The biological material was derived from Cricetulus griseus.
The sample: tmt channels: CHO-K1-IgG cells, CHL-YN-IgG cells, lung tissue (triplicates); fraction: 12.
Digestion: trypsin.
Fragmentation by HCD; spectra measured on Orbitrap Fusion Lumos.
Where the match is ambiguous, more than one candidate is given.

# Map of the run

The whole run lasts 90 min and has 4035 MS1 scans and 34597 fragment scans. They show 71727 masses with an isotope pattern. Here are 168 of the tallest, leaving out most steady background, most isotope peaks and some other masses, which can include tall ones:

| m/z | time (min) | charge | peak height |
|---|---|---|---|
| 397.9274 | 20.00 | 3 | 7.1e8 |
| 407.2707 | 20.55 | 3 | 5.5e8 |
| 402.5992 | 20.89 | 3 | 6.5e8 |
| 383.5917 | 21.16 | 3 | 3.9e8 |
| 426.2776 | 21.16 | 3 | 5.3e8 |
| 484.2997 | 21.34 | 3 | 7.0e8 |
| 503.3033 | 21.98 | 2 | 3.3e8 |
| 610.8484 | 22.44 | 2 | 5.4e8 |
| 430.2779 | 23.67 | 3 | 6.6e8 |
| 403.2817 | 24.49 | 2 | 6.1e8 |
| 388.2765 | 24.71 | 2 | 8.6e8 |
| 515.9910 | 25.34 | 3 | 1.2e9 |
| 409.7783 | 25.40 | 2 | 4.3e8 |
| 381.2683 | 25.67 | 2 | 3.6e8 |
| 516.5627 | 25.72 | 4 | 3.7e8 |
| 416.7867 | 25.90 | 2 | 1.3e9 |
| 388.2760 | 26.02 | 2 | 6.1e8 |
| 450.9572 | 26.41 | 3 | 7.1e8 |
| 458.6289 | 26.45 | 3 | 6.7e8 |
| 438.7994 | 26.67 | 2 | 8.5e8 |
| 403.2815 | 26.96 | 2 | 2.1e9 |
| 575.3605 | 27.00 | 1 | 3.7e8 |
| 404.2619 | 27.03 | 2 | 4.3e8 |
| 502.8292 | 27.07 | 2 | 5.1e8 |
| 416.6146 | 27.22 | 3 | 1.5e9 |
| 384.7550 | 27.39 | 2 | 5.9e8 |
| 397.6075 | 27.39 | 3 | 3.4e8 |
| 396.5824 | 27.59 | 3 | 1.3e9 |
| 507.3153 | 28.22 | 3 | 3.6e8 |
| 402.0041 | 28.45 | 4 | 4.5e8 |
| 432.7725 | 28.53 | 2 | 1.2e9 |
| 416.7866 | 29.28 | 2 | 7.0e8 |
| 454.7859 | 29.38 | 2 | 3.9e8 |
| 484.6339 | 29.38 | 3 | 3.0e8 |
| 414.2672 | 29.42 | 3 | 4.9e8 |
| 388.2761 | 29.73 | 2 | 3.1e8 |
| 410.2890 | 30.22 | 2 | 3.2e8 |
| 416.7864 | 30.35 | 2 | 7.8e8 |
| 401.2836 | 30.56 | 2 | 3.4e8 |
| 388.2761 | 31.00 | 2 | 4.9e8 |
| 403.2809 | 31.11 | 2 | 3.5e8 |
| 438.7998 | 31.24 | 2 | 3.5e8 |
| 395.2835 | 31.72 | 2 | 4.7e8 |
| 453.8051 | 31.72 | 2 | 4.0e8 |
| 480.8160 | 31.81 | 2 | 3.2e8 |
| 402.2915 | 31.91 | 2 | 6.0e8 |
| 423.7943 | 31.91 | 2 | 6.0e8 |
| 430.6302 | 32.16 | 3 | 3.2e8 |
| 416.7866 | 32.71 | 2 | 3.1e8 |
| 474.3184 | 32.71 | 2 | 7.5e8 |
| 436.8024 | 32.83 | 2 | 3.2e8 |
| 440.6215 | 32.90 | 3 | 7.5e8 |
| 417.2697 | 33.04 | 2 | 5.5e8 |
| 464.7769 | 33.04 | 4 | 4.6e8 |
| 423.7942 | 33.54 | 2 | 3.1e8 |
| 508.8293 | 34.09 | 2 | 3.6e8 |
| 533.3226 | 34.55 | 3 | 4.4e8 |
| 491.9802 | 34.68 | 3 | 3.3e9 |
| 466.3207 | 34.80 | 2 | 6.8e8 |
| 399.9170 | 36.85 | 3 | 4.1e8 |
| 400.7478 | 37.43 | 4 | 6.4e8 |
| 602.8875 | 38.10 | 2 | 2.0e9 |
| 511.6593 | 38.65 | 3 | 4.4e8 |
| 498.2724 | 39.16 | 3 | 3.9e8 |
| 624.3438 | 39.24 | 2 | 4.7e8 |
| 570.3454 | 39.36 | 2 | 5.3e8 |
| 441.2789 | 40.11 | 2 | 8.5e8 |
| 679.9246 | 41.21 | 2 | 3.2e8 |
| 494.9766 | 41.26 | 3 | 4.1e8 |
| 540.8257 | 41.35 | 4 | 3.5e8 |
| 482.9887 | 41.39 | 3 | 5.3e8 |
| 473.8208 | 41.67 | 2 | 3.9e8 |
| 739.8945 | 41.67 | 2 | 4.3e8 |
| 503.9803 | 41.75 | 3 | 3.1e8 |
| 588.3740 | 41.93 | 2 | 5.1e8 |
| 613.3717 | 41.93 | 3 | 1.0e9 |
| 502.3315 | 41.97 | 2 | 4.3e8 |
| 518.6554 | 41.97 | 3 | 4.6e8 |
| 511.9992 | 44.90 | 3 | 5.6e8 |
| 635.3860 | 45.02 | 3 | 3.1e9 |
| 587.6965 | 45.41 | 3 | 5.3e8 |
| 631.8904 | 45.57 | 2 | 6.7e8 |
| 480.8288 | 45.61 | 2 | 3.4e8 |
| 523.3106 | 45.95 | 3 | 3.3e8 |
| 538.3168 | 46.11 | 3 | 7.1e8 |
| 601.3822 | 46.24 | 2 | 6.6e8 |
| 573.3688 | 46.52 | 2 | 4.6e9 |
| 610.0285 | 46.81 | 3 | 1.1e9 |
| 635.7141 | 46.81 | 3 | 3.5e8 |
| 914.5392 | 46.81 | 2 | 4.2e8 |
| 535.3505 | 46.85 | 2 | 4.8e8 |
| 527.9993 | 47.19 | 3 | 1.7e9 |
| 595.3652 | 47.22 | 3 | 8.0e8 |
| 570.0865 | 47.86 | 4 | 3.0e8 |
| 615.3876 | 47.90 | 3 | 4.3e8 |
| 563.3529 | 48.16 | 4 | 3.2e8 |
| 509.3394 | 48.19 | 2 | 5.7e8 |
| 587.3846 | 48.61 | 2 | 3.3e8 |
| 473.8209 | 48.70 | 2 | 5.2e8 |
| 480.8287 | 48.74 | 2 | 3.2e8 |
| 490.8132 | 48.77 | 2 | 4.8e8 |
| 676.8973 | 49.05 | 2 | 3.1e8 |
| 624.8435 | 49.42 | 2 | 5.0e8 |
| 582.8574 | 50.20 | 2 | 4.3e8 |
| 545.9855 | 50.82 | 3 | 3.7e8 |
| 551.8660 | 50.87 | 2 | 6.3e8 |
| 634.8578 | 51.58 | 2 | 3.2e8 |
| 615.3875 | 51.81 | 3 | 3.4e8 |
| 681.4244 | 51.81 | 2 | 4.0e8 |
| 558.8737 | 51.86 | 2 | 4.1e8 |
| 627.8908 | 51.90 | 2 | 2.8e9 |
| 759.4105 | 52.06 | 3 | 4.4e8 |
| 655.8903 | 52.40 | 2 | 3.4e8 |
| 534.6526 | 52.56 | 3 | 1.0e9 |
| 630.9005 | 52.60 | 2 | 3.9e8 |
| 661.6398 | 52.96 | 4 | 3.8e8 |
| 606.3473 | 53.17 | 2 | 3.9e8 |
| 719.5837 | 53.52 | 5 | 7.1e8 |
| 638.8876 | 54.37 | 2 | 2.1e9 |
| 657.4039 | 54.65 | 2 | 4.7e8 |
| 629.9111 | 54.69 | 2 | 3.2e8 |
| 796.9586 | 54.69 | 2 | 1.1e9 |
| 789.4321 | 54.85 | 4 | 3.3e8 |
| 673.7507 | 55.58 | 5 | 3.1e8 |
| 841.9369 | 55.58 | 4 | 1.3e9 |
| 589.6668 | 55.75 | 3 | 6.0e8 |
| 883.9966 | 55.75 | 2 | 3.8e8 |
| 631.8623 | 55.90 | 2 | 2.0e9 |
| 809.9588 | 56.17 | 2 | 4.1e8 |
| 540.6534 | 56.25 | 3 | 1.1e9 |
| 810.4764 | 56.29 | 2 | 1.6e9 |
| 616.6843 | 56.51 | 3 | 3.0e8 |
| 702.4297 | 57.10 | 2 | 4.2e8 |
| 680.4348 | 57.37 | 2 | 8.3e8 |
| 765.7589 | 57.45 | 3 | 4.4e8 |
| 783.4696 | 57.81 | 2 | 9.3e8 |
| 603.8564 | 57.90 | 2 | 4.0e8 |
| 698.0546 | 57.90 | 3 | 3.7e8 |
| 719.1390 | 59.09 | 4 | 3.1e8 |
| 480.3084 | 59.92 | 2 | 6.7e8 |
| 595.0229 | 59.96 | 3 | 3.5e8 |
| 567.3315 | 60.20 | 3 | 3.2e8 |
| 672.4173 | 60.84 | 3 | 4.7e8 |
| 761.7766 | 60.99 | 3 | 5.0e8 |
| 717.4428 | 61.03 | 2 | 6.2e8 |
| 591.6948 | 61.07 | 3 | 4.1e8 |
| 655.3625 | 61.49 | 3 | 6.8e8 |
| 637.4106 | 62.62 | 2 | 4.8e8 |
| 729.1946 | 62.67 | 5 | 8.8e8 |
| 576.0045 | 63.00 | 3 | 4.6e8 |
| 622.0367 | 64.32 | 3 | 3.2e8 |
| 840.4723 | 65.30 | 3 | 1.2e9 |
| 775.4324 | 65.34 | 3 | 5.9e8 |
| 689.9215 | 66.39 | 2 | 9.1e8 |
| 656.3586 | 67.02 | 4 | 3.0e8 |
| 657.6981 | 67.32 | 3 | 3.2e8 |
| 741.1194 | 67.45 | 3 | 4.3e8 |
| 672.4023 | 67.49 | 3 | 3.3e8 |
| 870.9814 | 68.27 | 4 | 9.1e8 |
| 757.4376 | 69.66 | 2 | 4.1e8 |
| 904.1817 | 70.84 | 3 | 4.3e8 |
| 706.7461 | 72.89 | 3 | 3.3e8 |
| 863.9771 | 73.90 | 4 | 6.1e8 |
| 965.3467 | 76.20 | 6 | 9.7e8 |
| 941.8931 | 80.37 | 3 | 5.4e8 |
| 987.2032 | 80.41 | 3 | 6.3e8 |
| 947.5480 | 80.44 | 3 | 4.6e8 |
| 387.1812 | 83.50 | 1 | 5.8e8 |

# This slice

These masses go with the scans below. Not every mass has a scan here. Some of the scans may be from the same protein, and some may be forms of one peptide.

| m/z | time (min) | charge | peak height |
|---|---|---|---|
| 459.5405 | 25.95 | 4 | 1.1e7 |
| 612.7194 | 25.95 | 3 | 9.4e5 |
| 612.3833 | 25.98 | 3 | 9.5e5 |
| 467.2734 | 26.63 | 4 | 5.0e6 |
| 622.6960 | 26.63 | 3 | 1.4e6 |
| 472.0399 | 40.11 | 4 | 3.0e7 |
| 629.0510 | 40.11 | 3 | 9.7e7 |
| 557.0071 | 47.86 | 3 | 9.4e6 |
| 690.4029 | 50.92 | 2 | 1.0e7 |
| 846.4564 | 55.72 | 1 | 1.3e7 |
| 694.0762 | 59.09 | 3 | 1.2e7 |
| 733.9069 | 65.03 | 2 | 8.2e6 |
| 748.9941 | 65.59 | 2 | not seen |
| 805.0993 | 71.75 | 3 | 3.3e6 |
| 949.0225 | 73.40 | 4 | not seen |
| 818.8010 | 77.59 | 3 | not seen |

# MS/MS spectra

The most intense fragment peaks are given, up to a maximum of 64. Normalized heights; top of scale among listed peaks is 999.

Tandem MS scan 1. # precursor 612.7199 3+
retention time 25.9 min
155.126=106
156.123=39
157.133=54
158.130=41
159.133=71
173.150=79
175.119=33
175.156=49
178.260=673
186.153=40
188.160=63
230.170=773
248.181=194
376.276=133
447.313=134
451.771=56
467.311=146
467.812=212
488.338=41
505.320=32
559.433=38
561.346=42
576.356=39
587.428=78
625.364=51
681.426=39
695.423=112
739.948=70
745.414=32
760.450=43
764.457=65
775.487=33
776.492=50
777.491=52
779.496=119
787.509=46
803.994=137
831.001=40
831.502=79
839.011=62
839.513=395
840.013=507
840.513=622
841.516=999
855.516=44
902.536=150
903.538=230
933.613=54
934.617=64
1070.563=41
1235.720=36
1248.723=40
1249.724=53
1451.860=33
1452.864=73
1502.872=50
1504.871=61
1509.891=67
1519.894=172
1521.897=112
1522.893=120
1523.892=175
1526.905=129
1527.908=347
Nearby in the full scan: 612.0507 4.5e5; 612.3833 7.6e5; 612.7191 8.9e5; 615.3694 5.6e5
First choice: [TMT6plex]-K[TMT6plex]AEDK[TMT6plex]EAK[TMT6plex] with an M+1 precursor
Conf.: 90%
Protein: Probable ATP-dependent RNA helicase DDX27 (Ddx27, A0A8C2M796)
Fragment ions:
155.126=106 <none>
156.123=39 <none>
157.133=54 <none>
158.130=41 <none>
159.133=71 <none>
173.150=79 <none>
175.119=33 <none>
175.156=49 <none>
178.260=673 <none>
186.153=40 <none>
188.160=63 <none>
230.170=773 <intact tag>
248.181=194 <none>
376.276=133 <y1>
447.313=134 <y2>
451.771=56 <b4^2>
467.311=146 <y4^2>
467.812=212 <y4^2 13C>
488.338=41 <none>
505.320=32 <none>
559.433=38 <a1>
561.346=42 <none>
576.356=39 <y3>
587.428=78 <b1>
625.364=51 <none>
681.426=39 <none>
695.423=112 <none>
739.948=70 <none>
745.414=32 <none>
760.450=43 <none>
764.457=65 <none>
775.487=33 <none>
776.492=50 <none>
777.491=52 <none>
779.496=119 <none>
787.509=46 <b3>
803.994=137 <none>
831.001=40 <none>
831.502=79 <none>
839.011=62 <none>
839.513=395 <none>
840.013=507 <none>
840.513=622 <none>
841.516=999 <none>
855.516=44 <none>
902.536=150 <b4>
903.538=230 <b4 13C>
933.613=54 <y4>
934.617=64 <y4 13C>
1070.563=41 <none>
1235.720=36 <none>
1248.723=40 <y7>
1249.724=53 <y7 13C>
1451.860=33 <none>
1452.864=73 <none>
1502.872=50 <none>
1504.871=61 <none>
1509.891=67 <none>
1519.894=172 <none>
1521.897=112 <none>
1522.893=120 <none>
1523.892=175 <none>
1526.905=129 <none>
1527.908=347 <none>

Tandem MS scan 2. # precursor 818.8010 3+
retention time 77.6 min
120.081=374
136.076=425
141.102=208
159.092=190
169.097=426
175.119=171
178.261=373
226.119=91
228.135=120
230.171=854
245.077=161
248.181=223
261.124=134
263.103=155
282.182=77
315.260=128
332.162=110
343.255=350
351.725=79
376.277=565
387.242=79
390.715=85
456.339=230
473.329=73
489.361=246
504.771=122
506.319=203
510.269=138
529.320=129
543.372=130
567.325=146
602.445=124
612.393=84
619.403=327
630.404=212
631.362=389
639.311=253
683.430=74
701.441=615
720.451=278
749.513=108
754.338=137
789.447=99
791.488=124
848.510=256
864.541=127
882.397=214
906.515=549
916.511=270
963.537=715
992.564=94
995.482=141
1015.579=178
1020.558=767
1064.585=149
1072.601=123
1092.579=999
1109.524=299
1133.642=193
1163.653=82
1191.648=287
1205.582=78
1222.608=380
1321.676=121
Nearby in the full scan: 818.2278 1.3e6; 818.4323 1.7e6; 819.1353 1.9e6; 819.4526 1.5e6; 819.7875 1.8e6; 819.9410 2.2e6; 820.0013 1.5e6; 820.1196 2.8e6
First choice: [TMT6plex]-ATTQWVVGPAYSVDFLIK[TMT6plex] with an M+1 precursor
Conf.: 99%
Protein: Fetuin-B-like protein (H671_4g12666, A0A061I2I4)
Fragment ions:
120.081=374 <Imm-F>
136.076=425 <Imm-Y>
141.102=208 <none>
159.092=190 <Imm-W>
169.097=426 <none>
175.119=171 <none>
178.261=373 <none>
226.119=91 <none>
228.135=120 <none>
230.171=854 <intact tag>
245.077=161 <none>
248.181=223 <none>
261.124=134 <none>
263.103=155 <none>
282.182=77 <none>
315.260=128 <none>
332.162=110 <none>
343.255=350 <none>
351.725=79 <none>
376.277=565 <y1>
387.242=79 <none>
390.715=85 <none>
456.339=230 <none>
473.329=73 <none>
489.361=246 <y2>
504.771=122 <none>
506.319=203 <none>
510.269=138 <none>
529.320=129 <none>
543.372=130 <none>
567.325=146 <none>
602.445=124 <y3>
612.393=84 <none>
619.403=327 <none>
630.404=212 <none>
631.362=389 <b4>
639.311=253 <none>
683.430=74 <none>
701.441=615 <none>
720.451=278 <none>
749.513=108 <y4>
754.338=137 <none>
789.447=99 <none>
791.488=124 <none>
848.510=256 <none>
864.541=127 <y5>
882.397=214 <none>
906.515=549 <none>
916.511=270 <b6>
963.537=715 <none>
992.564=94 <none>
995.482=141 <none>
1015.579=178 <b7>
1020.558=767 <none>
1064.585=149 <none>
1072.601=123 <b8>
1092.579=999 <none>
1109.524=299 <none>
1133.642=193 <none>
1163.653=82 <none>
1191.648=287 <none>
1205.582=78 <none>
1222.608=380 <none>
1321.676=121 <none>

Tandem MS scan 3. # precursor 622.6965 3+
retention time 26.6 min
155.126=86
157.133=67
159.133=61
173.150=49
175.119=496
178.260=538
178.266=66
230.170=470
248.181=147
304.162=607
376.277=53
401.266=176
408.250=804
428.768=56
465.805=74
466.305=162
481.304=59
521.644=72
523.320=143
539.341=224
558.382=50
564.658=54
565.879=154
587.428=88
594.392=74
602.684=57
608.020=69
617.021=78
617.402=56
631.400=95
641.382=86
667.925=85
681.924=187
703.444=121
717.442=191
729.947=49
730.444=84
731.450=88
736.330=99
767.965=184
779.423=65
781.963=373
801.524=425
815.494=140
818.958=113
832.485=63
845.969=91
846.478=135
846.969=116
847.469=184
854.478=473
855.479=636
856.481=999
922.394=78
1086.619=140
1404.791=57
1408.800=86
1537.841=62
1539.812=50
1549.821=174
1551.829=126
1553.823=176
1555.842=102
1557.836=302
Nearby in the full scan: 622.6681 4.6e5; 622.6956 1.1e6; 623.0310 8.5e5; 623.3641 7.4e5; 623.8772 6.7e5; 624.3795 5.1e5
First choice: [TMT6plex]-K[TMT6plex]K[TMT6plex]GEMTAEER
Conf.: 99%
Protein: Probable ATP-dependent RNA helicase DDX27 (Ddx27, A0A8C2M796)
Fragment ions:
155.126=86 <none>
157.133=67 <none>
159.133=61 <none>
173.150=49 <none>
175.119=496 <y1>
178.260=538 <none>
178.266=66 <none>
230.170=470 <intact tag>
248.181=147 <none>
304.162=607 <y2>
376.277=53 <none>
401.266=176 <none>
408.250=804 <none>
428.768=56 <none>
465.805=74 <none>
466.305=162 <none>
481.304=59 <none>
521.644=72 <none>
523.320=143 <none>
539.341=224 <none>
558.382=50 <none>
564.658=54 <none>
565.879=154 <b4^2>
587.428=88 <b1>
594.392=74 <none>
602.684=57 <none>
608.020=69 <none>
617.021=78 <p-NH3^3>
617.402=56 <none>
631.400=95 <b5^2>
641.382=86 <none>
667.925=85 <none>
681.924=187 <b6^2>
703.444=121 <none>
717.442=191 <b7^2>
729.947=49 <none>
730.444=84 <none>
731.450=88 <none>
736.330=99 <y6>
767.965=184 <none>
779.423=65 <none>
781.963=373 <b8^2>
801.524=425 <none>
815.494=140 <none>
818.958=113 <none>
832.485=63 <none>
845.969=91 <none>
846.478=135 <b9^2>
846.969=116 <none>
847.469=184 <none>
854.478=473 <none>
855.479=636 <none>
856.481=999 <none>
922.394=78 <y8>
1086.619=140 <none>
1404.791=57 <none>
1408.800=86 <none>
1537.841=62 <none>
1539.812=50 <none>
1549.821=174 <none>
1551.829=126 <none>
1553.823=176 <none>
1555.842=102 <none>
1557.836=302 <none>

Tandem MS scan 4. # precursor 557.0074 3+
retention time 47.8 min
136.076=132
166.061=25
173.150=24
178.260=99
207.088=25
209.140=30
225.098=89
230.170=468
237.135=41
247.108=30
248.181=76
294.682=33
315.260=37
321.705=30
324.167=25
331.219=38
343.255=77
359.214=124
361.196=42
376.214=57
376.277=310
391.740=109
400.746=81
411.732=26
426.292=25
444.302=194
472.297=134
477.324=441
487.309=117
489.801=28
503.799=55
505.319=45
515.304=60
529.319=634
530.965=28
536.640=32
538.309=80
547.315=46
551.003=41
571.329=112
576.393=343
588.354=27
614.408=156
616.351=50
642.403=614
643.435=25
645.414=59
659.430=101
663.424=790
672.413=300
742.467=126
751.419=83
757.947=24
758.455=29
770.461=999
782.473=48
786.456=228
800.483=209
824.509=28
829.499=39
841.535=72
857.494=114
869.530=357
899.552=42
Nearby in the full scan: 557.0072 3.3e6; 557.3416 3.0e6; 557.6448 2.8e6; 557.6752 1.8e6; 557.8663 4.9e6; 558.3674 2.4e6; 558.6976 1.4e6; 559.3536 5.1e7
First choice: [TMT6plex]-ELGIQVHSVTK[TMT6plex]
Conf.: 99%
Protein: Probable ATP-dependent RNA helicase DDX27 (Ddx27, A0A8C2M796)
Fragment ions:
136.076=132 <none>
166.061=25 <none>
173.150=24 <none>
178.260=99 <none>
207.088=25 <int(HS-H2O)>
209.140=30 <int(VH-CO)>
225.098=89 <int(HS)>
230.170=468 <intact tag>
237.135=41 <int(VH)>
247.108=30 <none>
248.181=76 <none>
294.682=33 <none>
315.260=37 <none>
321.705=30 <none>
324.167=25 <int(VHS)>
331.219=38 <a1>
343.255=77 <none>
359.214=124 <b1>
361.196=42 <none>
376.214=57 <none>
376.277=310 <y1>
391.740=109 <y5-H2O^2>
400.746=81 <y5^2>
411.732=26 <none>
426.292=25 <none>
444.302=194 <a2>
472.297=134 <b2>
477.324=441 <y2>
487.309=117 <none>
489.801=28 <none>
503.799=55 <b7^2>
505.319=45 <none>
515.304=60 <none>
529.319=634 <b3>
530.965=28 <none>
536.640=32 <none>
538.309=80 <b8-H2O^2>
547.315=46 <b8^2>
551.003=41 <p-H2O^3>
571.329=112 <none>
576.393=343 <y3>
588.354=27 <none>
614.408=156 <a4>
616.351=50 <none>
642.403=614 <b4>
643.435=25 <none>
645.414=59 <y4-H2O>
659.430=101 <none>
663.424=790 <y4>
672.413=300 <none>
742.467=126 <a5>
751.419=83 <none>
757.947=24 <none>
758.455=29 <none>
770.461=999 <b5>
782.473=48 <y5-H2O>
786.456=228 <none>
800.483=209 <y5>
824.509=28 <none>
829.499=39 <none>
841.535=72 <a6>
857.494=114 <none>
869.530=357 <b6>
899.552=42 <y6>

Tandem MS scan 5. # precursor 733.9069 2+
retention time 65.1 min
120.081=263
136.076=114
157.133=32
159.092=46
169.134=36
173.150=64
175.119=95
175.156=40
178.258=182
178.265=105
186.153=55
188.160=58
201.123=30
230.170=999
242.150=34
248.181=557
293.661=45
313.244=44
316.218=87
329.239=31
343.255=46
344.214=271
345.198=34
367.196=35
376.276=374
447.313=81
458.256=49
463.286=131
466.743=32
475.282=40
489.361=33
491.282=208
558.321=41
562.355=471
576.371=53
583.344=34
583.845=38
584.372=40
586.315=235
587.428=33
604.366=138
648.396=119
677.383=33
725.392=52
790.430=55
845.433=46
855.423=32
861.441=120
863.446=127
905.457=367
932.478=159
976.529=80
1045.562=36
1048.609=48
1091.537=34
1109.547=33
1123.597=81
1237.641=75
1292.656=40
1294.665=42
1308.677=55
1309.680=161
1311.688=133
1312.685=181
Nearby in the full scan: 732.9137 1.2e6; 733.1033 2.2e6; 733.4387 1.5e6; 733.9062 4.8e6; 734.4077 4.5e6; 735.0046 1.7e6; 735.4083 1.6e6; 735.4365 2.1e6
First choice: [TMT6plex]-NFLEGDWK[TMT6plex]
Conf.: 99%
Protein: Endophilin-B2 (Sh3glb2, A0A8C2MPT0)
Fragment ions:
120.081=263 <Imm-F>
136.076=114 <none>
157.133=32 <none>
159.092=46 <Imm-W>
169.134=36 <none>
173.150=64 <none>
175.119=95 <none>
175.156=40 <none>
178.258=182 <none>
178.265=105 <none>
186.153=55 <none>
188.160=58 <none>
201.123=30 <none>
230.170=999 <intact tag>
242.150=34 <none>
248.181=557 <none>
293.661=45 <none>
313.244=44 <none>
316.218=87 <a1>
329.239=31 <none>
343.255=46 <none>
344.214=271 <b1>
345.198=34 <none>
367.196=35 <none>
376.276=374 <y1>
447.313=81 <none>
458.256=49 <none>
463.286=131 <a2>
466.743=32 <none>
475.282=40 <none>
489.361=33 <none>
491.282=208 <b2>
558.321=41 <none>
562.355=471 <y2>
576.371=53 <a3>
583.344=34 <none>
583.845=38 <none>
584.372=40 <none>
586.315=235 <none>
587.428=33 <none>
604.366=138 <b3>
648.396=119 <none>
677.383=33 <y3>
725.392=52 <p-NH3^2>
790.430=55 <b5>
845.433=46 <y5-H2O>
855.423=32 <none>
861.441=120 <none>
863.446=127 <y5>
905.457=367 <b6>
932.478=159 <none>
976.529=80 <y6>
1045.562=36 <none>
1048.609=48 <none>
1091.537=34 <b7>
1109.547=33 <none>
1123.597=81 <y7>
1237.641=75 <none>
1292.656=40 <none>
1294.665=42 <none>
1308.677=55 <none>
1309.680=161 <none>
1311.688=133 <none>
1312.685=181 <none>

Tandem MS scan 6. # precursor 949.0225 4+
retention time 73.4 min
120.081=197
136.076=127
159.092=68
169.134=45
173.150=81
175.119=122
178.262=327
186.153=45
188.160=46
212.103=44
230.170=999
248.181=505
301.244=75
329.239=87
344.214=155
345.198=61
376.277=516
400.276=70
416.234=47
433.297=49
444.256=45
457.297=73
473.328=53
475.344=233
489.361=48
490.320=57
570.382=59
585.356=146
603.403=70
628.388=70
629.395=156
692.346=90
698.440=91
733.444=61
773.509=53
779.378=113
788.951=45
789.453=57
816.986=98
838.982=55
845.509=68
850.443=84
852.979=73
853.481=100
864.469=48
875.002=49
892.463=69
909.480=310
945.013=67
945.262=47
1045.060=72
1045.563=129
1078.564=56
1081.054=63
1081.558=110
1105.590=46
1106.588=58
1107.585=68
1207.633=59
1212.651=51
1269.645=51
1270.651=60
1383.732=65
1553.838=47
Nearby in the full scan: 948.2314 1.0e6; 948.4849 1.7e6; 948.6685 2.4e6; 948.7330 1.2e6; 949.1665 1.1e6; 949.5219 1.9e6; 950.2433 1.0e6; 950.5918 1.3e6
First choice: [TMT6plex]-NLQLFMENK[TMT6plex]QPEDDLFDRLNTGILNK[TMT6plex]
Conf.: 99%
Protein: DNA topoisomerase 1 (TOP1, Q07050)
Fragment ions:
120.081=197 <Imm-F>
136.076=127 <none>
159.092=68 <none>
169.134=45 <none>
173.150=81 <none>
175.119=122 <none>
178.262=327 <none>
186.153=45 <none>
188.160=46 <none>
212.103=44 <none>
230.170=999 <intact tag>
248.181=505 <none>
301.244=75 <none>
329.239=87 <none>
344.214=155 <b1>
345.198=61 <none>
376.277=516 <y1>
400.276=70 <none>
416.234=47 <none>
433.297=49 <none>
444.256=45 <none>
457.297=73 <b2>
473.328=53 <none>
475.344=233 <none>
489.361=48 <none>
490.320=57 <y2>
570.382=59 <none>
585.356=146 <b3>
603.403=70 <y3>
628.388=70 <none>
629.395=156 <y9^2>
692.346=90 <none>
698.440=91 <b4>
733.444=61 <none>
773.509=53 <y5>
779.378=113 <none>
788.951=45 <b9^2>
789.453=57 <b9^2 13C>
816.986=98 <y12^2>
838.982=55 <none>
845.509=68 <b5>
850.443=84 <none>
852.979=73 <b10^2>
853.481=100 <b10^2 13C>
864.469=48 <none>
875.002=49 <none>
892.463=69 <none>
909.480=310 <none>
945.013=67 <none>
945.262=47 <none>
1045.060=72 <y16^2>
1045.563=129 <y16^2 13C>
1078.564=56 <none>
1081.054=63 <b14^2>
1081.558=110 <b14^2 13C>
1105.590=46 <b7>
1106.588=58 <b7 13C>
1107.585=68 <b7 13C2>
1207.633=59 <none>
1212.651=51 <none>
1269.645=51 <none>
1270.651=60 <none>
1383.732=65 <none>
1553.838=47 <none>

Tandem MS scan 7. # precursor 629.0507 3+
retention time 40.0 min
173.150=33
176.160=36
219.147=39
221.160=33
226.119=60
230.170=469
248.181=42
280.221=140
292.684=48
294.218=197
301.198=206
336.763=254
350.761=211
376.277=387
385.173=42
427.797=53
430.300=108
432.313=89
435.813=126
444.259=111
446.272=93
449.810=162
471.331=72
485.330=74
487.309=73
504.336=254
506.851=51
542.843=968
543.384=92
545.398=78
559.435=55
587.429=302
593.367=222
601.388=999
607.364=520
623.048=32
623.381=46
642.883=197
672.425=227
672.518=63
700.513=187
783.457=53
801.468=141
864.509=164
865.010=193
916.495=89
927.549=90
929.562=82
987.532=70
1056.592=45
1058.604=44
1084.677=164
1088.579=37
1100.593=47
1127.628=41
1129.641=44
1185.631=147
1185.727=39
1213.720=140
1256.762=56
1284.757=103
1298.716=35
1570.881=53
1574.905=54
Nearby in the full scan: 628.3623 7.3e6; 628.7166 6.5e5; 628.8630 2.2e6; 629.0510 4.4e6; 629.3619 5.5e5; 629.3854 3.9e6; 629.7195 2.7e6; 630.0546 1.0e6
First choice: [TMT6plex]-K[TMT6plex]LPTADEAPQK[TMT6plex]
Conf.: 99%
Protein: Fetuin-B-like protein (H671_4g12666, A0A061I2I4)
Fragment ions:
173.150=33 <none>
176.160=36 <none>
219.147=39 <none>
221.160=33 <none>
226.119=60 <int(PQ)>
230.170=469 <intact tag>
248.181=42 <none>
280.221=140 <none>
292.684=48 <y3-NH3^2>
294.218=197 <b1^2>
301.198=206 <y3^2>
336.763=254 <none>
350.761=211 <b2^2>
376.277=387 <y1>
385.173=42 <int(PTAD)>
427.797=53 <none>
430.300=108 <none>
432.313=89 <none>
435.813=126 <none>
444.259=111 <none>
446.272=93 <none>
449.810=162 <b4^2>
471.331=72 <none>
485.330=74 <b5^2>
487.309=73 <y2-NH3>
504.336=254 <y2>
506.851=51 <none>
542.843=968 <b6^2>
543.384=92 <none>
545.398=78 <none>
559.435=55 <a1>
587.429=302 <b1>
593.367=222 <none>
601.388=999 <y3>
607.364=520 <b7^2>
623.048=32 <p-H2O^3>
623.381=46 <p-NH3^3>
642.883=197 <b8^2>
672.425=227 <y4>
672.518=63 <a2>
700.513=187 <b2>
783.457=53 <y5-H2O>
801.468=141 <y5>
864.509=164 <none>
865.010=193 <none>
916.495=89 <y6>
927.549=90 <none>
929.562=82 <none>
987.532=70 <y7>
1056.592=45 <none>
1058.604=44 <none>
1084.677=164 <b6>
1088.579=37 <y8>
1100.593=47 <none>
1127.628=41 <none>
1129.641=44 <none>
1185.631=147 <y9>
1185.727=39 <a7>
1213.720=140 <b7>
1256.762=56 <a8>
1284.757=103 <b8>
1298.716=35 <y10>
1570.881=53 <none>
1574.905=54 <none>

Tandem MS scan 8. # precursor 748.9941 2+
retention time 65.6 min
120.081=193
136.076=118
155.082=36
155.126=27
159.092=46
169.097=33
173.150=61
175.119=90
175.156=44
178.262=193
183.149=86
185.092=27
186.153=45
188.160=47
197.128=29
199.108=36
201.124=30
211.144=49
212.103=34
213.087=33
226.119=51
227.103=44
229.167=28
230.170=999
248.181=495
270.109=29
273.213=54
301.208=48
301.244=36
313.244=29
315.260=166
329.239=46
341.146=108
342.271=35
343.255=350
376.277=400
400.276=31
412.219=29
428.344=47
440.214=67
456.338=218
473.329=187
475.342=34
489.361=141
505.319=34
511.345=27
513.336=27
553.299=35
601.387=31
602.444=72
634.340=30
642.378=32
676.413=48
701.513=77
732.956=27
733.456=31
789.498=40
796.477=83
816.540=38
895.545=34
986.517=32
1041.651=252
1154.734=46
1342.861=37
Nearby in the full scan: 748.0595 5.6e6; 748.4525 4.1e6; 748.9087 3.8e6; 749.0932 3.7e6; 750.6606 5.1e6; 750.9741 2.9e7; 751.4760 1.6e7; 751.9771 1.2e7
First choice: [TMT6plex]-IIPQDVILK[TMT6plex]
Conf.: 99%
Protein: Probable ATP-dependent RNA helicase DDX27 (Ddx27, A0A8C2M796)
Fragment ions:
120.081=193 <none>
136.076=118 <none>
155.082=36 <none>
155.126=27 <none>
159.092=46 <none>
169.097=33 <none>
173.150=61 <none>
175.119=90 <none>
175.156=44 <none>
178.262=193 <none>
183.149=86 <none>
185.092=27 <none>
186.153=45 <none>
188.160=47 <none>
197.128=29 <none>
199.108=36 <none>
201.124=30 <none>
211.144=49 <none>
212.103=34 <none>
213.087=33 <none>
226.119=51 <none>
227.103=44 <none>
229.167=28 <none>
230.170=999 <intact tag>
248.181=495 <none>
270.109=29 <none>
273.213=54 <none>
301.208=48 <none>
301.244=36 <none>
313.244=29 <none>
315.260=166 <a1>
329.239=46 <none>
341.146=108 <int(PQD)>
342.271=35 <none>
343.255=350 <b1>
376.277=400 <y1>
400.276=31 <none>
412.219=29 <none>
428.344=47 <a2>
440.214=67 <int(PQDV)>
456.338=218 <b2>
473.329=187 <none>
475.342=34 <none>
489.361=141 <y2>
505.319=34 <none>
511.345=27 <none>
513.336=27 <none>
553.299=35 <int(PQDVI)>
601.387=31 <none>
602.444=72 <y3>
634.340=30 <none>
642.378=32 <none>
676.413=48 <none>
701.513=77 <y4>
732.956=27 <none>
733.456=31 <none>
789.498=40 <none>
796.477=83 <b5>
816.540=38 <y5>
895.545=34 <b6>
986.517=32 <none>
1041.651=252 <y7>
1154.734=46 <y8>
1342.861=37 <none>

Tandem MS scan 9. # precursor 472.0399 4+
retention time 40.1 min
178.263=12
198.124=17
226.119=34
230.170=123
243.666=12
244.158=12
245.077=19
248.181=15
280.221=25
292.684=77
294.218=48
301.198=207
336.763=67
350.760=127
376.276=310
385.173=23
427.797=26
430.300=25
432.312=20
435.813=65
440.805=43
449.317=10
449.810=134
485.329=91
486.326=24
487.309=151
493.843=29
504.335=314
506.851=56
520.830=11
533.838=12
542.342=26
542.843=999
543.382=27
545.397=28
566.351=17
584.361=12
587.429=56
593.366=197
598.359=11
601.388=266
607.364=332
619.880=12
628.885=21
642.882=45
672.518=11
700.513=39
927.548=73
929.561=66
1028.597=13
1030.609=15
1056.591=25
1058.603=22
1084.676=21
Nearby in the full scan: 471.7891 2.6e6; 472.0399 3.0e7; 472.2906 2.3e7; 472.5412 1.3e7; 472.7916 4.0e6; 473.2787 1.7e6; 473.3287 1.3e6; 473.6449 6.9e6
The same neutral mass as scan 7, at another charge and at about the same time. The peaks in common include that scan's b6, b6^2, b7^2, b8^2, y1, y2, y3 and y3^2.
First choice: [TMT6plex]-K[TMT6plex]LPTADEAPQK[TMT6plex]
Conf.: 99%
Protein: Fetuin-B-like protein (H671_4g12666, A0A061I2I4)
Fragment ions:
178.263=12 <none>
198.124=17 <int(PQ-CO)>
226.119=34 <int(PQ)>
230.170=123 <intact tag>
243.666=12 <none>
244.158=12 <y2-NH3^2>
245.077=19 <int(DE)>
248.181=15 <none>
280.221=25 <none>
292.684=77 <y3-NH3^2>
294.218=48 <b1^2>
301.198=207 <y3^2>
336.763=67 <none>
350.760=127 <b2^2>
376.276=310 <y1>
385.173=23 <int(PTAD)>
427.797=26 <none>
430.300=25 <none>
432.312=20 <none>
435.813=65 <none>
440.805=43 <b4-H2O^2>
449.317=10 <none>
449.810=134 <b4^2>
485.329=91 <b5^2>
486.326=24 <y2-H2O>
487.309=151 <y2-NH3>
493.843=29 <none>
504.335=314 <y2>
506.851=56 <none>
520.830=11 <none>
533.838=12 <b6-H2O^2>
542.342=26 <none>
542.843=999 <b6^2>
543.382=27 <none>
545.397=28 <none>
566.351=17 <none>
584.361=12 <y3-NH3>
587.429=56 <b1>
593.366=197 <none>
598.359=11 <b7-H2O^2>
601.388=266 <y3>
607.364=332 <b7^2>
619.880=12 <none>
628.885=21 <none>
642.882=45 <b8^2>
672.518=11 <a2>
700.513=39 <b2>
927.548=73 <none>
929.561=66 <none>
1028.597=13 <none>
1030.609=15 <none>
1056.591=25 <none>
1058.603=22 <none>
1084.676=21 <b6>

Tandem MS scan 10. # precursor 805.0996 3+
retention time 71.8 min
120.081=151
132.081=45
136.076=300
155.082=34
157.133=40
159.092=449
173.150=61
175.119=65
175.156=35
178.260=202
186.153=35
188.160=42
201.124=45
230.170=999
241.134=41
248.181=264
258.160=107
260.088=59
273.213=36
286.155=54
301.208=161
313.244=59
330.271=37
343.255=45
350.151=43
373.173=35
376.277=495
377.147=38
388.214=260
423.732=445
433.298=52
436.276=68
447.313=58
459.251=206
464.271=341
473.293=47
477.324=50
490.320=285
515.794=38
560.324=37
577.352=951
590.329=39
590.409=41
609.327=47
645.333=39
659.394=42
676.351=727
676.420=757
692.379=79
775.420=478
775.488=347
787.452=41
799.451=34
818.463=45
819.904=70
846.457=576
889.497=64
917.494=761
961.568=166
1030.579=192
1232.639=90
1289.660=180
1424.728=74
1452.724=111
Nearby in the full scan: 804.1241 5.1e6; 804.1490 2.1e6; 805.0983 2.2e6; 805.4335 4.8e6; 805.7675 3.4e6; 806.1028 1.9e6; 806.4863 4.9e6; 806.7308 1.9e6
First choice: [TMT6plex]-AYPDVAALSDGYWVVSNK[TMT6plex]
Conf.: 99%
Protein: Tripeptidyl-peptidase 1 (Tpp1, A0A9J7JBR7)
Fragment ions:
120.081=151 <none>
132.081=45 <none>
136.076=300 <Imm-Y>
155.082=34 <none>
157.133=40 <none>
159.092=449 <Imm-W>
173.150=61 <none>
175.119=65 <none>
175.156=35 <none>
178.260=202 <none>
186.153=35 <none>
188.160=42 <none>
201.124=45 <int(LS)>
230.170=999 <intact tag>
241.134=41 <none>
248.181=264 <none>
258.160=107 <int(WV-CO)>
260.088=59 <int(SDG)>
273.213=36 <a1>
286.155=54 <int(WV)>
301.208=161 <b1>
313.244=59 <none>
330.271=37 <none>
343.255=45 <none>
350.151=43 <int(YW)>
373.173=35 <int(LSDG)>
376.277=495 <y1>
377.147=38 <none>
388.214=260 <none>
423.732=445 <none>
433.298=52 <none>
436.276=68 <a2>
447.313=58 <none>
459.251=206 <none>
464.271=341 <b2>
473.293=47 <y2-NH3>
477.324=50 <none>
490.320=285 <y2>
515.794=38 <none>
560.324=37 <y3-NH3>
577.352=951 <y3>
590.329=39 <none>
590.409=41 <none>
609.327=47 <none>
645.333=39 <none>
659.394=42 <y4-NH3>
676.351=727 <b4>
676.420=757 <y4>
692.379=79 <none>
775.420=478 <b5>
775.488=347 <y5>
787.452=41 <none>
799.451=34 <none>
818.463=45 <a6>
819.904=70 <none>
846.457=576 <b6>
889.497=64 <a7>
917.494=761 <b7>
961.568=166 <y6>
1030.579=192 <b8>
1232.639=90 <b10>
1289.660=180 <b11>
1424.728=74 <a12>
1452.724=111 <b12>

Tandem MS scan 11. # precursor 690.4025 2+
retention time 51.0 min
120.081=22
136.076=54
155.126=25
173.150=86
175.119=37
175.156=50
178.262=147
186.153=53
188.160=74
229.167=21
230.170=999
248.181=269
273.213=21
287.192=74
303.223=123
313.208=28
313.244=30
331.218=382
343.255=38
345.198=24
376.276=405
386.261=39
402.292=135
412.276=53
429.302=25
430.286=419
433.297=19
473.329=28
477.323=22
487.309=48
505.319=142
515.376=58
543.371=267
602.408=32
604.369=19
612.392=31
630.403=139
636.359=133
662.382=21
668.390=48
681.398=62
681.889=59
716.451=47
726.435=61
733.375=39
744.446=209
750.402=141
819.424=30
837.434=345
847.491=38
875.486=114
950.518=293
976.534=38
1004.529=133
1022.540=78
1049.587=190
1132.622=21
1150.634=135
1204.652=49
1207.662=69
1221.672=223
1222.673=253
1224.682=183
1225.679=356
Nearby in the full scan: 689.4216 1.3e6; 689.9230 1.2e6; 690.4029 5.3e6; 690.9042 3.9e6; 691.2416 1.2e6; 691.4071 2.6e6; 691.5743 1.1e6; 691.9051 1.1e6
First choice: [TMT6plex]-TVLSNMEK[TMT6plex]
Conf.: 99%
Protein: Inositol-1-monophosphatase (Impa1, A0A8C2N6V6)
Fragment ions:
120.081=22 <none>
136.076=54 <none>
155.126=25 <none>
173.150=86 <none>
175.119=37 <none>
175.156=50 <none>
178.262=147 <none>
186.153=53 <none>
188.160=74 <none>
229.167=21 <none>
230.170=999 <intact tag>
248.181=269 <none>
273.213=21 <none>
287.192=74 <none>
303.223=123 <a1>
313.208=28 <none>
313.244=30 <none>
331.218=382 <b1>
343.255=38 <none>
345.198=24 <none>
376.276=405 <y1>
386.261=39 <none>
402.292=135 <a2>
412.276=53 <b2-H2O>
429.302=25 <none>
430.286=419 <b2>
433.297=19 <none>
473.329=28 <none>
477.323=22 <none>
487.309=48 <y2-H2O>
505.319=142 <y2>
515.376=58 <a3>
543.371=267 <b3>
602.408=32 <a4>
604.369=19 <none>
612.392=31 <b4-H2O>
630.403=139 <b4>
636.359=133 <y3>
662.382=21 <none>
668.390=48 <none>
681.398=62 <p-H2O^2>
681.889=59 <p-NH3^2>
716.451=47 <a5>
726.435=61 <b5-H2O>
733.375=39 <y4-NH3>
744.446=209 <b5>
750.402=141 <y4>
819.424=30 <y5-H2O>
837.434=345 <y5>
847.491=38 <a6>
875.486=114 <b6>
950.518=293 <y6>
976.534=38 <a7>
1004.529=133 <b7>
1022.540=78 <none>
1049.587=190 <y7>
1132.622=21 <none>
1150.634=135 <none>
1204.652=49 <none>
1207.662=69 <none>
1221.672=223 <none>
1222.673=253 <none>
1224.682=183 <none>
1225.679=356 <none>

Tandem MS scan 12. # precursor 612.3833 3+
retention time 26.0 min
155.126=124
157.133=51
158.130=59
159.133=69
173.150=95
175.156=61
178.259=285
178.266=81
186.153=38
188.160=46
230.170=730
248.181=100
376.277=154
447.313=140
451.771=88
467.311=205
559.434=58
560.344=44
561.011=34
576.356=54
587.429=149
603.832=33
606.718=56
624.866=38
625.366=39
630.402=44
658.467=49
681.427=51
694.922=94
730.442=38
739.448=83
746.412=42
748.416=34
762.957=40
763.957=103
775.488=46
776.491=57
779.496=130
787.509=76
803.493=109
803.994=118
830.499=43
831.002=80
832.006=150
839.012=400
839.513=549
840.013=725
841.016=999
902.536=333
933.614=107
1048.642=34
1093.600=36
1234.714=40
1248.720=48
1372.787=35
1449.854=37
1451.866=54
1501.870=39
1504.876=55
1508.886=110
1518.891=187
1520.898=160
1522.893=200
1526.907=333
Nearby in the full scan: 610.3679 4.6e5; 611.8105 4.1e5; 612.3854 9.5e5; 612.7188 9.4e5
First choice: [TMT6plex]-K[TMT6plex]AEDK[TMT6plex]EAK[TMT6plex]
Conf.: 99%
Protein: Probable ATP-dependent RNA helicase DDX27 (Ddx27, A0A8C2M796)
Fragment ions:
155.126=124 <none>
157.133=51 <none>
158.130=59 <none>
159.133=69 <none>
173.150=95 <none>
175.156=61 <none>
178.259=285 <none>
178.266=81 <none>
186.153=38 <none>
188.160=46 <none>
230.170=730 <intact tag>
248.181=100 <none>
376.277=154 <y1>
447.313=140 <y2>
451.771=88 <b4^2>
467.311=205 <y4^2>
559.434=58 <a1>
560.344=44 <none>
561.011=34 <none>
576.356=54 <y3>
587.429=149 <b1>
603.832=33 <none>
606.718=56 <none>
624.866=38 <y7^2>
625.366=39 <y7^2 13C>
630.402=44 <b5^2>
658.467=49 <b2>
681.427=51 <none>
694.922=94 <b6^2>
730.442=38 <b7^2>
739.448=83 <none>
746.412=42 <none>
748.416=34 <none>
762.957=40 <none>
763.957=103 <none>
775.488=46 <none>
776.491=57 <none>
779.496=130 <none>
787.509=76 <b3>
803.493=109 <none>
803.994=118 <none>
830.499=43 <none>
831.002=80 <none>
832.006=150 <none>
839.012=400 <none>
839.513=549 <none>
840.013=725 <none>
841.016=999 <none>
902.536=333 <b4>
933.614=107 <y4>
1048.642=34 <y5>
1093.600=36 <none>
1234.714=40 <none>
1248.720=48 <y7>
1372.787=35 <none>
1449.854=37 <none>
1451.866=54 <none>
1501.870=39 <none>
1504.876=55 <none>
1508.886=110 <none>
1518.891=187 <none>
1520.898=160 <none>
1522.893=200 <none>
1526.907=333 <none>

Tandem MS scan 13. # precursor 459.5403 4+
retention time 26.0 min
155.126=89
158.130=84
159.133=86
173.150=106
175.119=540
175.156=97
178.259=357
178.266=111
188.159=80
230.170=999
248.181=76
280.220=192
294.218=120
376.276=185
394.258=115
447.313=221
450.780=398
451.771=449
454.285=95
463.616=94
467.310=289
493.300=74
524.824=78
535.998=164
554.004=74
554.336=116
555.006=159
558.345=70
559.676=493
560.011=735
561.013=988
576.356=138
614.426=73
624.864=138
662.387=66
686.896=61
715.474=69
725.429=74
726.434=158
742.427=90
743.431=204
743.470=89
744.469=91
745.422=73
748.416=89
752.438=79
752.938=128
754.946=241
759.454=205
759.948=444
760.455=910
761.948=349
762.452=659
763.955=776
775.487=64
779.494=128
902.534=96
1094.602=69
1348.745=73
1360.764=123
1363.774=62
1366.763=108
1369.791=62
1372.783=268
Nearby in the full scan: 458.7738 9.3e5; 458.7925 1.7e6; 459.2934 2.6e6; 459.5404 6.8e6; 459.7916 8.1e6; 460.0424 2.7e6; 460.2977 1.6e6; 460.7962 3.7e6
The same neutral mass as scan 12, in a different charge state and at about the same time. Shared peaks include scan 12's b4, b4^2, y1, y2, y3, y4^2 and y7^2.
First choice: [TMT6plex]-K[TMT6plex]AEDK[TMT6plex]EAK[TMT6plex]
Conf.: 90%
Protein: Probable ATP-dependent RNA helicase DDX27 (Ddx27, A0A8C2M796)
Fragment ions:
155.126=89 <none>
158.130=84 <none>
159.133=86 <none>
173.150=106 <none>
175.119=540 <none>
175.156=97 <none>
178.259=357 <none>
178.266=111 <none>
188.159=80 <none>
230.170=999 <intact tag>
248.181=76 <none>
280.220=192 <none>
294.218=120 <b1^2>
376.276=185 <y1>
394.258=115 <b3^2>
447.313=221 <y2>
450.780=398 <none>
451.771=449 <b4^2>
454.285=95 <none>
463.616=94 <b6^3>
467.310=289 <y4^2>
493.300=74 <none>
524.824=78 <y5^2>
535.998=164 <none>
554.004=74 <none>
554.336=116 <none>
555.006=159 <none>
558.345=70 <y3-H2O>
559.676=493 <none>
560.011=735 <none>
561.013=988 <none>
576.356=138 <y3>
614.426=73 <none>
624.864=138 <y7^2>
662.387=66 <none>
686.896=61 <none>
715.474=69 <none>
725.429=74 <none>
726.434=158 <none>
742.427=90 <none>
743.431=204 <none>
743.470=89 <none>
744.469=91 <none>
745.422=73 <none>
748.416=89 <none>
752.438=79 <none>
752.938=128 <none>
754.946=241 <none>
759.454=205 <none>
759.948=444 <none>
760.455=910 <none>
761.948=349 <none>
762.452=659 <none>
763.955=776 <none>
775.487=64 <none>
779.494=128 <none>
902.534=96 <b4>
1094.602=69 <none>
1348.745=73 <none>
1360.764=123 <none>
1363.774=62 <none>
1366.763=108 <none>
1369.791=62 <none>
1372.783=268 <none>

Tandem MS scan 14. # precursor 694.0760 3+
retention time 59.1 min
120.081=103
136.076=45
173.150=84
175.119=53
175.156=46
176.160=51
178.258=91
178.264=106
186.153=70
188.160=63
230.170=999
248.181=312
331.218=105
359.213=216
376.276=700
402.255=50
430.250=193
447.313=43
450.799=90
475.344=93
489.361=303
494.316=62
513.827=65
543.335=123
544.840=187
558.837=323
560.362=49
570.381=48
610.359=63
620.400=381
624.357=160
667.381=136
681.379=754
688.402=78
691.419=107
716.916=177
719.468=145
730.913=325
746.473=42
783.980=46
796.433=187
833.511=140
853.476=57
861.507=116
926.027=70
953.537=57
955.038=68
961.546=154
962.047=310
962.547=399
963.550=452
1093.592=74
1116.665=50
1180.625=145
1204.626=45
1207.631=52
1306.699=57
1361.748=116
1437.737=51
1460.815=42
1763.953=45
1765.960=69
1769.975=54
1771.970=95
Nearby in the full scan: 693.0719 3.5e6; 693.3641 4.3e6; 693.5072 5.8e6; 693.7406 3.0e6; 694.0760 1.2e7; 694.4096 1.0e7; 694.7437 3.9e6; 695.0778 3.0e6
First choice: [TMT6plex]-EALK[TMT6plex]SEMNVMIK[TMT6plex]
Conf.: 99%
Protein: Inositol-1-monophosphatase (Impa1, A0A8C2N6V6)
Fragment ions:
120.081=103 <none>
136.076=45 <none>
173.150=84 <none>
175.119=53 <none>
175.156=46 <none>
176.160=51 <none>
178.258=91 <none>
178.264=106 <none>
186.153=70 <none>
188.160=63 <none>
230.170=999 <intact tag>
248.181=312 <none>
331.218=105 <a1>
359.213=216 <b1>
376.276=700 <y1>
402.255=50 <a2>
430.250=193 <b2>
447.313=43 <none>
450.799=90 <b4^2>
475.344=93 <none>
489.361=303 <y2>
494.316=62 <b5^2>
513.827=65 <none>
543.335=123 <b3>
544.840=187 <none>
558.837=323 <b6^2>
560.362=49 <none>
570.381=48 <none>
610.359=63 <none>
620.400=381 <y3>
624.357=160 <b7^2>
667.381=136 <none>
681.379=754 <b8^2>
688.402=78 <p-NH3^3>
691.419=107 <none>
716.916=177 <none>
719.468=145 <y4>
730.913=325 <b9^2>
746.473=42 <none>
783.980=46 <none>
796.433=187 <b10^2>
833.511=140 <y5>
853.476=57 <none>
861.507=116 <y11^2>
926.027=70 <none>
953.537=57 <none>
955.038=68 <none>
961.546=154 <none>
962.047=310 <none>
962.547=399 <none>
963.550=452 <none>
1093.592=74 <y7>
1116.665=50 <b6>
1180.625=145 <y8>
1204.626=45 <none>
1207.631=52 <none>
1306.699=57 <none>
1361.748=116 <b8>
1437.737=51 <none>
1460.815=42 <b9>
1763.953=45 <none>
1765.960=69 <none>
1769.975=54 <none>
1771.970=95 <none>

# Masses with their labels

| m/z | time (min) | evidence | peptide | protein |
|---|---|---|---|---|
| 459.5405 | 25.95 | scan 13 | [TMT6plex]-K[TMT6plex]AEDK[TMT6plex]EAK[TMT6plex] | Ddx27 |
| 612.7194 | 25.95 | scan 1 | [TMT6plex]-K[TMT6plex]AEDK[TMT6plex]EAK[TMT6plex] with an M+1 precursor | Ddx27 |
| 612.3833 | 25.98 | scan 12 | [TMT6plex]-K[TMT6plex]AEDK[TMT6plex]EAK[TMT6plex] | Ddx27 |
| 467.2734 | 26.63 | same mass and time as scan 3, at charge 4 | [TMT6plex]-K[TMT6plex]K[TMT6plex]GEMTAEER | Ddx27 |
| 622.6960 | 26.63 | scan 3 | [TMT6plex]-K[TMT6plex]K[TMT6plex]GEMTAEER | Ddx27 |
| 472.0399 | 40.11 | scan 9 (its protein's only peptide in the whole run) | [TMT6plex]-K[TMT6plex]LPTADEAPQK[TMT6plex] | Fetuin-B-like protein (A0A061I2I4) (rests on one peptide) |
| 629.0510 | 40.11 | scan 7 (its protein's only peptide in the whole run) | [TMT6plex]-K[TMT6plex]LPTADEAPQK[TMT6plex] | Fetuin-B-like protein (A0A061I2I4) (rests on one peptide) |
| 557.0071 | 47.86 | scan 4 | [TMT6plex]-ELGIQVHSVTK[TMT6plex] | Ddx27 |
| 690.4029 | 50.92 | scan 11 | [TMT6plex]-TVLSNMEK[TMT6plex] | Impa1 |
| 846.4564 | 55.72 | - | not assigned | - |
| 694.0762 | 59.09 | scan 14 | [TMT6plex]-EALK[TMT6plex]SEMNVMIK[TMT6plex] | Impa1 |
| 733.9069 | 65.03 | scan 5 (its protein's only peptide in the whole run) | [TMT6plex]-NFLEGDWK[TMT6plex] | Sh3glb2 (rests on one peptide) |
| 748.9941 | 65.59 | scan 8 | [TMT6plex]-IIPQDVILK[TMT6plex] | Ddx27 |
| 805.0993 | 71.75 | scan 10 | [TMT6plex]-AYPDVAALSDGYWVVSNK[TMT6plex] | Tpp1 |
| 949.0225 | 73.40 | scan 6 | [TMT6plex]-NLQLFMENK[TMT6plex]QPEDDLFDRLNTGILNK[TMT6plex] | TOP1 |
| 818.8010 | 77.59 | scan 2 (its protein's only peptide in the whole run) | [TMT6plex]-ATTQWVVGPAYSVDFLIK[TMT6plex] with an M+1 precursor | Fetuin-B-like protein (A0A061I2I4) (rests on one peptide) |

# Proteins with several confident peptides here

- Scans 1, 3, 4, 8, 12 and 13: 4 peptides of Probable ATP-dependent RNA helicase DDX27 (Ddx27, A0A8C2M796). These scans cover residues 122-129, 293-303, 583-591 and 683-692 of its 788 residues.
- Scans 2, 7 and 9: 2 peptides of Fetuin-B-like protein (H671_4g12666, A0A061I2I4). These scans cover residues 224-241 and 312-322 of its 420 residues.
- Scans 11 and 14: 2 peptides of Inositol-1-monophosphatase (Impa1, A0A8C2N6V6). These scans cover residues 25-36 and 174-181 of its 277 residues.